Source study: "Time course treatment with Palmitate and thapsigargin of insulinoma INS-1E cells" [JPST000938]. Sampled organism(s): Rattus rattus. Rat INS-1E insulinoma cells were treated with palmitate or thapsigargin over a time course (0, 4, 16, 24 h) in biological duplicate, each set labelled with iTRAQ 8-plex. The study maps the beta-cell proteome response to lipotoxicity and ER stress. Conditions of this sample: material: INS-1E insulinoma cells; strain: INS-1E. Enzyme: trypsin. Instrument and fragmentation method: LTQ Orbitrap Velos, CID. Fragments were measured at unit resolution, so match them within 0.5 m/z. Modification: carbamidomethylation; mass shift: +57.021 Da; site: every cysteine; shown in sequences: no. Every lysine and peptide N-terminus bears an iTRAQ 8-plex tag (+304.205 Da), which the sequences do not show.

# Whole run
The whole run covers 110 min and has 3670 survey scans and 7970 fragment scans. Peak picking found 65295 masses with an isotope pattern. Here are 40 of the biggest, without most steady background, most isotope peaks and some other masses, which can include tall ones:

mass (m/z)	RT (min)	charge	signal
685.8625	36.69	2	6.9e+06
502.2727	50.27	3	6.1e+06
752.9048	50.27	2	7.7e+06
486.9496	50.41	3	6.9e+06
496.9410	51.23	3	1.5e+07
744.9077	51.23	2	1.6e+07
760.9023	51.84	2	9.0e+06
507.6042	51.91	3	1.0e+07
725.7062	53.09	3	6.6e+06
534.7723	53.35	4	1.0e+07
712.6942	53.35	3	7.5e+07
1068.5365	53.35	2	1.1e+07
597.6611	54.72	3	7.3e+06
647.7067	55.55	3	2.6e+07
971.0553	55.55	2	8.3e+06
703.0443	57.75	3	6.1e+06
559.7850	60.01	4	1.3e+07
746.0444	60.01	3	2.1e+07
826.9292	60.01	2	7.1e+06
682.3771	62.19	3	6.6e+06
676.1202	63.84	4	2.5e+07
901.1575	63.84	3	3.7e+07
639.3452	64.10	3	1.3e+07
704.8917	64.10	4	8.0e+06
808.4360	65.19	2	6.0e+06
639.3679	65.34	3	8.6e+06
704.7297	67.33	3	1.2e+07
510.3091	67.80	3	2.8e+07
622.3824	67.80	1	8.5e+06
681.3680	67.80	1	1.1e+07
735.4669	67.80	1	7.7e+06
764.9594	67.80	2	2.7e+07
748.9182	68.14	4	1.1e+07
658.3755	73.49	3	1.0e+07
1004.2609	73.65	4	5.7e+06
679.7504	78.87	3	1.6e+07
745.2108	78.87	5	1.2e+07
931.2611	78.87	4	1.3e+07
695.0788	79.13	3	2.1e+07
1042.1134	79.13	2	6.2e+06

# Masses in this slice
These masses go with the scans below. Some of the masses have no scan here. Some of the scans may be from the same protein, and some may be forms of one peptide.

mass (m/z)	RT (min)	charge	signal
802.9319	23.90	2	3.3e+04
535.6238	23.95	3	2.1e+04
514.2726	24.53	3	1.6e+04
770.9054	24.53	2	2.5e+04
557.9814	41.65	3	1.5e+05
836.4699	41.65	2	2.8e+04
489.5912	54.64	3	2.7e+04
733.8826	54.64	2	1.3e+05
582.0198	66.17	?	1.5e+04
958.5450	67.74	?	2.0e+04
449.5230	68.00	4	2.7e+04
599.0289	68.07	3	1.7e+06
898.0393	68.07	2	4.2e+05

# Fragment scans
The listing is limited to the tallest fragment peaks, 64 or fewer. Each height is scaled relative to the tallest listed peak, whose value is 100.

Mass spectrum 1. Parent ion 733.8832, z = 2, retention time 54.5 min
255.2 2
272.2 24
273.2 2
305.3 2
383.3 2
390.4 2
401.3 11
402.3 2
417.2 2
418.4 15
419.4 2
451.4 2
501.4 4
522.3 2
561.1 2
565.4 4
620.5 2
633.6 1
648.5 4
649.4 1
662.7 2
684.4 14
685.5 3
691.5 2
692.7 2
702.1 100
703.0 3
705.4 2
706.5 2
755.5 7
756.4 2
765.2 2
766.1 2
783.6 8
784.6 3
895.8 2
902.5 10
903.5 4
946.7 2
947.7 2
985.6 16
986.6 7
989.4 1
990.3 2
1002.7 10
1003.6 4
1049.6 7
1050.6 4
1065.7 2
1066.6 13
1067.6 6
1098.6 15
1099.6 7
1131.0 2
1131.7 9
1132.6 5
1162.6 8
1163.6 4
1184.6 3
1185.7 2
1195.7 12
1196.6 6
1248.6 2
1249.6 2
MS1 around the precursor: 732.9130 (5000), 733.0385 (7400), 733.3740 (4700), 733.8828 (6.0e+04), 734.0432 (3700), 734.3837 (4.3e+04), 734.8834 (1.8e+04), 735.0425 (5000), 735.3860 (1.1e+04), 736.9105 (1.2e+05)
Marked peaks:
y2	272.2
y3	401.3
y6	684.4
y8	902.5
y9	1049.6
b1	418.4
b2	565.4
b4	783.6
b7	1066.6
b8	1195.7
y3-H2O	383.3
y3+i	402.3
b1+i	419.4
y6+i	685.5
b4+i	784.6
y8+i	903.5
y9+i	1050.6
b7+i	1067.6
b8+i	1196.6
Candidate sequences:
1) LM(ox)FAPADEPR (prob. 99%)

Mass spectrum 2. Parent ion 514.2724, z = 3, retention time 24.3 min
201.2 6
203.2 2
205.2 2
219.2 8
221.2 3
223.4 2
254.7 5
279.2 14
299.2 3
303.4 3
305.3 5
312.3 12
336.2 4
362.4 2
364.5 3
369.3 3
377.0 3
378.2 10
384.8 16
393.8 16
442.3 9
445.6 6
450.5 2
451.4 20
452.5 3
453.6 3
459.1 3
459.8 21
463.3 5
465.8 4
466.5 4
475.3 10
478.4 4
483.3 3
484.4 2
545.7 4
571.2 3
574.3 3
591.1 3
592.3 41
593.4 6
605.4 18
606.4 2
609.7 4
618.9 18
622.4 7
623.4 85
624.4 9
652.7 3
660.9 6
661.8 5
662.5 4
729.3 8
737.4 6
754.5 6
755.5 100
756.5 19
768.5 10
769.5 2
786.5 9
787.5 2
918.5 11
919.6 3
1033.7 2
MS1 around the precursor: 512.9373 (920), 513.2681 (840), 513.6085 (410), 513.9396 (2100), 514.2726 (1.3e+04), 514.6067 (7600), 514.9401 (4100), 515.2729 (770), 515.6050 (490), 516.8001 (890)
Marked peaks:
y1	451.4
y2²⁺	254.7
y3	623.4
y3²⁺	312.3
y4	786.5
y4²⁺	393.8
y5²⁺	475.3
b1	362.4
b2	463.3
b3	592.3
b4	755.5
b4²⁺	378.2
b5	918.5
b5²⁺	459.8
y3-H2O	605.4
y4-H2O	768.5
y4-H2O²⁺	384.8
b3-H2O	574.3
b4-H2O	737.4
y1+i	452.5
b3+i	593.4
y3+i	624.4
b4+i	756.5
y4-H2O+i	769.5
y4+i	787.5
b5+i	919.6
Candidate sequences:
1) GTEYYDGK (prob. 99%)

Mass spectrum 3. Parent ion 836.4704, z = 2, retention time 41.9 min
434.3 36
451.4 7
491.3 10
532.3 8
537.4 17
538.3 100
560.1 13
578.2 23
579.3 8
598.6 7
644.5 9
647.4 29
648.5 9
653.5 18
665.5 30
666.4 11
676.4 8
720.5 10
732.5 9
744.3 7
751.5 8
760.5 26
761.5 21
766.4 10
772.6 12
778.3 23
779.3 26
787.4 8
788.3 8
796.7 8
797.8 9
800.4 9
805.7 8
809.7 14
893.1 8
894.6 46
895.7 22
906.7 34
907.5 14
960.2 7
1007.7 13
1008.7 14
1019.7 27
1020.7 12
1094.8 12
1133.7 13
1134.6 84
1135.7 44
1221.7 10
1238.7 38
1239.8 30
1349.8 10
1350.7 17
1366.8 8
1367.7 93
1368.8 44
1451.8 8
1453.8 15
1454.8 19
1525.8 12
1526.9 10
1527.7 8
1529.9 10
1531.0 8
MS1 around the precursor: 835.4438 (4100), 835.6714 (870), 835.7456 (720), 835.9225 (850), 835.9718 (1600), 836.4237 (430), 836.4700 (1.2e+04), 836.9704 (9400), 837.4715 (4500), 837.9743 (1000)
Marked peaks:
y1	451.4
y2	538.3
y3	653.5
y4	766.4
y6	894.6
y7	1007.7
y8	1094.8
y10	1238.7
b1	434.3
b2	491.3
b3	578.2
b4	665.5
b5	778.3
b7	906.7
b8	1019.7
b9	1134.6
b10	1221.7
b4-H2O	647.4
b5-H2O	760.5
b3+i	579.3
b4-H2O+i	648.5
b4+i	666.4
y6+i	895.7
b7+i	907.5
b8+i	1020.7
b9+i	1135.7
y10+i	1239.8
Candidate sequences:
1) EGSSIGAIDSK (prob. 99%)

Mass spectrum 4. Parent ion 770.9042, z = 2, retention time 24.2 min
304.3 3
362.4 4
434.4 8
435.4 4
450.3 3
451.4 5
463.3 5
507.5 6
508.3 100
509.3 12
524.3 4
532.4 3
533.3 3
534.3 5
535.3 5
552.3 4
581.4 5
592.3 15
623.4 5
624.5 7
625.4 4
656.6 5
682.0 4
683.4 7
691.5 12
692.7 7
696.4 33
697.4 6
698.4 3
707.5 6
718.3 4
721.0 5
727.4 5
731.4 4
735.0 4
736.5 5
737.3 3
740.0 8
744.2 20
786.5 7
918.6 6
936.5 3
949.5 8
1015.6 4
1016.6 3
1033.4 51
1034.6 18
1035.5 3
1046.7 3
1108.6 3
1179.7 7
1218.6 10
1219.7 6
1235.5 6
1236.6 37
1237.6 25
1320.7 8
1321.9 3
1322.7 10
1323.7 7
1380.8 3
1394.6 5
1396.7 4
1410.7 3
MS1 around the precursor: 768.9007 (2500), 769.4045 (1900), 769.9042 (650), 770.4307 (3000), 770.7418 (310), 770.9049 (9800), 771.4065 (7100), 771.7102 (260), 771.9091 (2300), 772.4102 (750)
The same neutral mass as scan 2, at another charge and at about the same time. Shared peaks include scan 2's b1, b2, b3, b5, y1, y3 and y4.
Marked peaks:
y1	451.4
y2	508.3
y3	623.4
y4	786.5
y5	949.5
y7	1179.7
b1	362.4
b2	463.3
b3	592.3
b5	918.6
b6	1033.4
y1-NH3	434.4
a4	727.4
y2+i	509.3
b6+i	1034.6
Candidate sequences:
1) GTEYYDGK (prob. 99%)

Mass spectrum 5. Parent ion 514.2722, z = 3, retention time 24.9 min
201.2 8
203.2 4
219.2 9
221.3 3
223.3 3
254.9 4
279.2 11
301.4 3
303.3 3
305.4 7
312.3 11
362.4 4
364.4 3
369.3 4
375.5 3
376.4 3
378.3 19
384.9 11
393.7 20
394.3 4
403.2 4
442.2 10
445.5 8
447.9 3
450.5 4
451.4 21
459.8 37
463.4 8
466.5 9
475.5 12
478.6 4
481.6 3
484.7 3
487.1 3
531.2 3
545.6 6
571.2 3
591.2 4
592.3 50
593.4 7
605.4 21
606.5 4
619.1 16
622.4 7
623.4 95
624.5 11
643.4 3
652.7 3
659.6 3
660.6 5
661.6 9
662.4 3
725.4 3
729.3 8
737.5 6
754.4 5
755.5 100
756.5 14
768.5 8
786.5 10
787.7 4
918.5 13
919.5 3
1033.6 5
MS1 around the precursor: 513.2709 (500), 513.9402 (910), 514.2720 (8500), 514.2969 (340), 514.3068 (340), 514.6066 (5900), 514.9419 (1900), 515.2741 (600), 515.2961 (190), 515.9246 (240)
The same precursor as scan 2. Shared peaks include that scan's b5, b5²⁺, y1, y3, y3²⁺, y4, y4²⁺ and y5²⁺.
Marked peaks:
y1	451.4
y3	623.4
y3²⁺	312.3
y4	786.5
y4²⁺	393.7
y5²⁺	475.5
b1	362.4
b2	463.4
b3	592.3
b4	755.5
b4²⁺	378.3
b5	918.5
b5²⁺	459.8
b6	1033.6
y3-H2O	605.4
y4-H2O	768.5
y4-H2O²⁺	384.9
y5-H2O²⁺	466.5
b3+i	593.4
y3-H2O+i	606.5
y3+i	624.5
b4+i	756.5
y4+i	787.7
b5+i	919.5
Candidate sequences:
1) GTEYYDGK (prob. 99%)

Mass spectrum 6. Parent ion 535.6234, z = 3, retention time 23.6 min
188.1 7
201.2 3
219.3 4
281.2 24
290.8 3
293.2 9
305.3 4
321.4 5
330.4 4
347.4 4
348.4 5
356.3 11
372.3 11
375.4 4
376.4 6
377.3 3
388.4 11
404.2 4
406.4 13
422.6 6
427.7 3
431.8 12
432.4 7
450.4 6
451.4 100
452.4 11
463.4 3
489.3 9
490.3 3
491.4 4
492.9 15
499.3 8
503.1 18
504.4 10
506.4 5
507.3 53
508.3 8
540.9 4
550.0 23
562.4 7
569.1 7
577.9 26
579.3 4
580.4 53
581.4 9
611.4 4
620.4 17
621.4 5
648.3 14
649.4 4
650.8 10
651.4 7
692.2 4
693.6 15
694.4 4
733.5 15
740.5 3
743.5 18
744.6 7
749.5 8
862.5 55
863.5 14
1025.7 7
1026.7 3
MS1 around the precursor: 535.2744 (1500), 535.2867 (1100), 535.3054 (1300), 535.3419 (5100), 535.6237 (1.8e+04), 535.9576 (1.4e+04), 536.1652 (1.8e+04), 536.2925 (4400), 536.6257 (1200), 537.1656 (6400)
Marked peaks:
y1	451.4
y2	580.4
y2²⁺	290.8
y3	743.5
y3²⁺	372.3
y6²⁺	550.0
b1	406.4
b2	507.3
b4	733.5
b5	862.5
b5²⁺	431.8
b6	1025.7
b7²⁺	577.9
y2-H2O	562.4
b2-H2O	489.3
y1+i	452.4
b2-H2O+i	490.3
b2+i	508.3
y2+i	581.4
y3+i	744.6
b5+i	863.5
b6+i	1026.7
Candidate sequences:
1) TTPEEYEK (prob. 98%)

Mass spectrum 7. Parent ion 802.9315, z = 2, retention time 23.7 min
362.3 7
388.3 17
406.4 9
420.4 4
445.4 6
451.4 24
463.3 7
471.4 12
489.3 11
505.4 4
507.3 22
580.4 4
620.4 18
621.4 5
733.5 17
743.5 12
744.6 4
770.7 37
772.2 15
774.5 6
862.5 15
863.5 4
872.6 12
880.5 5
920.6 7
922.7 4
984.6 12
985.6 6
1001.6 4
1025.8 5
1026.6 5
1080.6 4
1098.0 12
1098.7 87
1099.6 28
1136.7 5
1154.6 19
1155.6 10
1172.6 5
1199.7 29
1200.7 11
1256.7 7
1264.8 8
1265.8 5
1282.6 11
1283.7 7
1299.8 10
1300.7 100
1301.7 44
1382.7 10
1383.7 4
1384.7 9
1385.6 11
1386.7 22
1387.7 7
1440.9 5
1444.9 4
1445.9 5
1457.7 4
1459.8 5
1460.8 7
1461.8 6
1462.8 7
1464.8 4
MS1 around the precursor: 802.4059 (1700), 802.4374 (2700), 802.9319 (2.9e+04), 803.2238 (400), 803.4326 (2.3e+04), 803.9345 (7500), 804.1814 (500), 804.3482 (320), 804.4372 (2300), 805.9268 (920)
Same neutral mass as scan 6, in a different charge state and at about the same time. Recurring here: that scan's b1, b2, b4, b5, y1, y2 and y3.
Marked peaks:
y1	451.4
y2	580.4
y3	743.5
y4	872.6
y5	1001.6
y6	1098.7
y7	1199.7
b1	406.4
b2	507.3
b4	733.5
b5	862.5
b7	1154.6
y5-NH3	984.6
y6-H2O	1080.6
b2-H2O	489.3
b7-H2O	1136.7
y3+i	744.6
b5+i	863.5
y5-NH3+i	985.6
y6+i	1099.6
b7+i	1155.6
y7+i	1200.7
Candidate sequences:
1) TTPEEYEK (prob. 99%)

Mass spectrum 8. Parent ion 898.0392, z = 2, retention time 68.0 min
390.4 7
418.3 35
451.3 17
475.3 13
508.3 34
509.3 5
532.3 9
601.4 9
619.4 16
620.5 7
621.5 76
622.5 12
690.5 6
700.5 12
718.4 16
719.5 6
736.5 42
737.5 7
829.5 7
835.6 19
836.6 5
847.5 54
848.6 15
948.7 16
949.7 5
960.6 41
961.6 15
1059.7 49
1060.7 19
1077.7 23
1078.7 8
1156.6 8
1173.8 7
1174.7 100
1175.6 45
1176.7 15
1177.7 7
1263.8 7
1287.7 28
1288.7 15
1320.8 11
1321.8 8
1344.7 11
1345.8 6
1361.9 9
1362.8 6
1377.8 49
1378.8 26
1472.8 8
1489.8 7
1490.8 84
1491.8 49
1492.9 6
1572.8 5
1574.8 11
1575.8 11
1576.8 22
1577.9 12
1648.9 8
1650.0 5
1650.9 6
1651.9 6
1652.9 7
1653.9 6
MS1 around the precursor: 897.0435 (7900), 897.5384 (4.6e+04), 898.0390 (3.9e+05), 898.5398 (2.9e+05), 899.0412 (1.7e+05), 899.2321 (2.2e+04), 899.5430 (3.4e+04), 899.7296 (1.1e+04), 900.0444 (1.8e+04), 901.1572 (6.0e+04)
Marked peaks:
y1	451.3
y2	508.3
y3	621.5
y4	736.5
y5	835.6
y6	948.7
y7	1077.7
y8	1176.7
y9	1263.8
y10	1320.8
y11	1377.8
b1	418.3
b2	475.3
b3	532.3
b4	619.4
b5	718.4
b6	847.5
b7	960.6
b8	1059.7
b9	1174.7
b10	1287.7
b11	1344.7
b4-H2O	601.4
b5-H2O	700.5
b6-H2O	829.5
b9-H2O	1156.6
a1	390.4
a5	690.5
y2+i	509.3
b4+i	620.5
y3+i	622.5
y4+i	737.5
y5+i	836.6
b6+i	848.6
y6+i	949.7
b7+i	961.6
b8+i	1060.7
y7+i	1078.7
b9+i	1175.6
y8+i	1177.7
b10+i	1288.7
y10+i	1321.8
b11+i	1345.8
y11+i	1378.8
Candidate sequences:
1) LGGSVELVDIGK (prob. 99%)

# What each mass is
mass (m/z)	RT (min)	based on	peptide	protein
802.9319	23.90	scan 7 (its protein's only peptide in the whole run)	TTPEEYEK	Nmral1 (rests on one peptide)
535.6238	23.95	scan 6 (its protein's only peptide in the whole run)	TTPEEYEK	Nmral1 (rests on one peptide)
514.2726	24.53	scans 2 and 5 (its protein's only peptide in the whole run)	GTEYYDGK	Ascc3 (rests on one peptide)
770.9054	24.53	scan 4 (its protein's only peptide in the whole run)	GTEYYDGK	Ascc3 (rests on one peptide)
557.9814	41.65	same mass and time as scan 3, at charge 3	EGSSIGAIDSK	Cs
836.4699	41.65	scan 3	EGSSIGAIDSK	Cs
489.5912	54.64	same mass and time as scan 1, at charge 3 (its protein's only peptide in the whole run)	LM(ox)FAPADEPR	Sapcd2 (rests on one peptide)
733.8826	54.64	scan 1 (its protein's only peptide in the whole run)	LM(ox)FAPADEPR	Sapcd2 (rests on one peptide)
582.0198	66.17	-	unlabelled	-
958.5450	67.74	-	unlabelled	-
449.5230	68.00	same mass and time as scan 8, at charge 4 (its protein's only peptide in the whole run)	LGGSVELVDIGK	Cndp2 (rests on one peptide)
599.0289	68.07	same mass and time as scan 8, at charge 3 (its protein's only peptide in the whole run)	LGGSVELVDIGK	Cndp2 (rests on one peptide)
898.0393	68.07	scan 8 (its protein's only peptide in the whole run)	LGGSVELVDIGK	Cndp2 (rests on one peptide)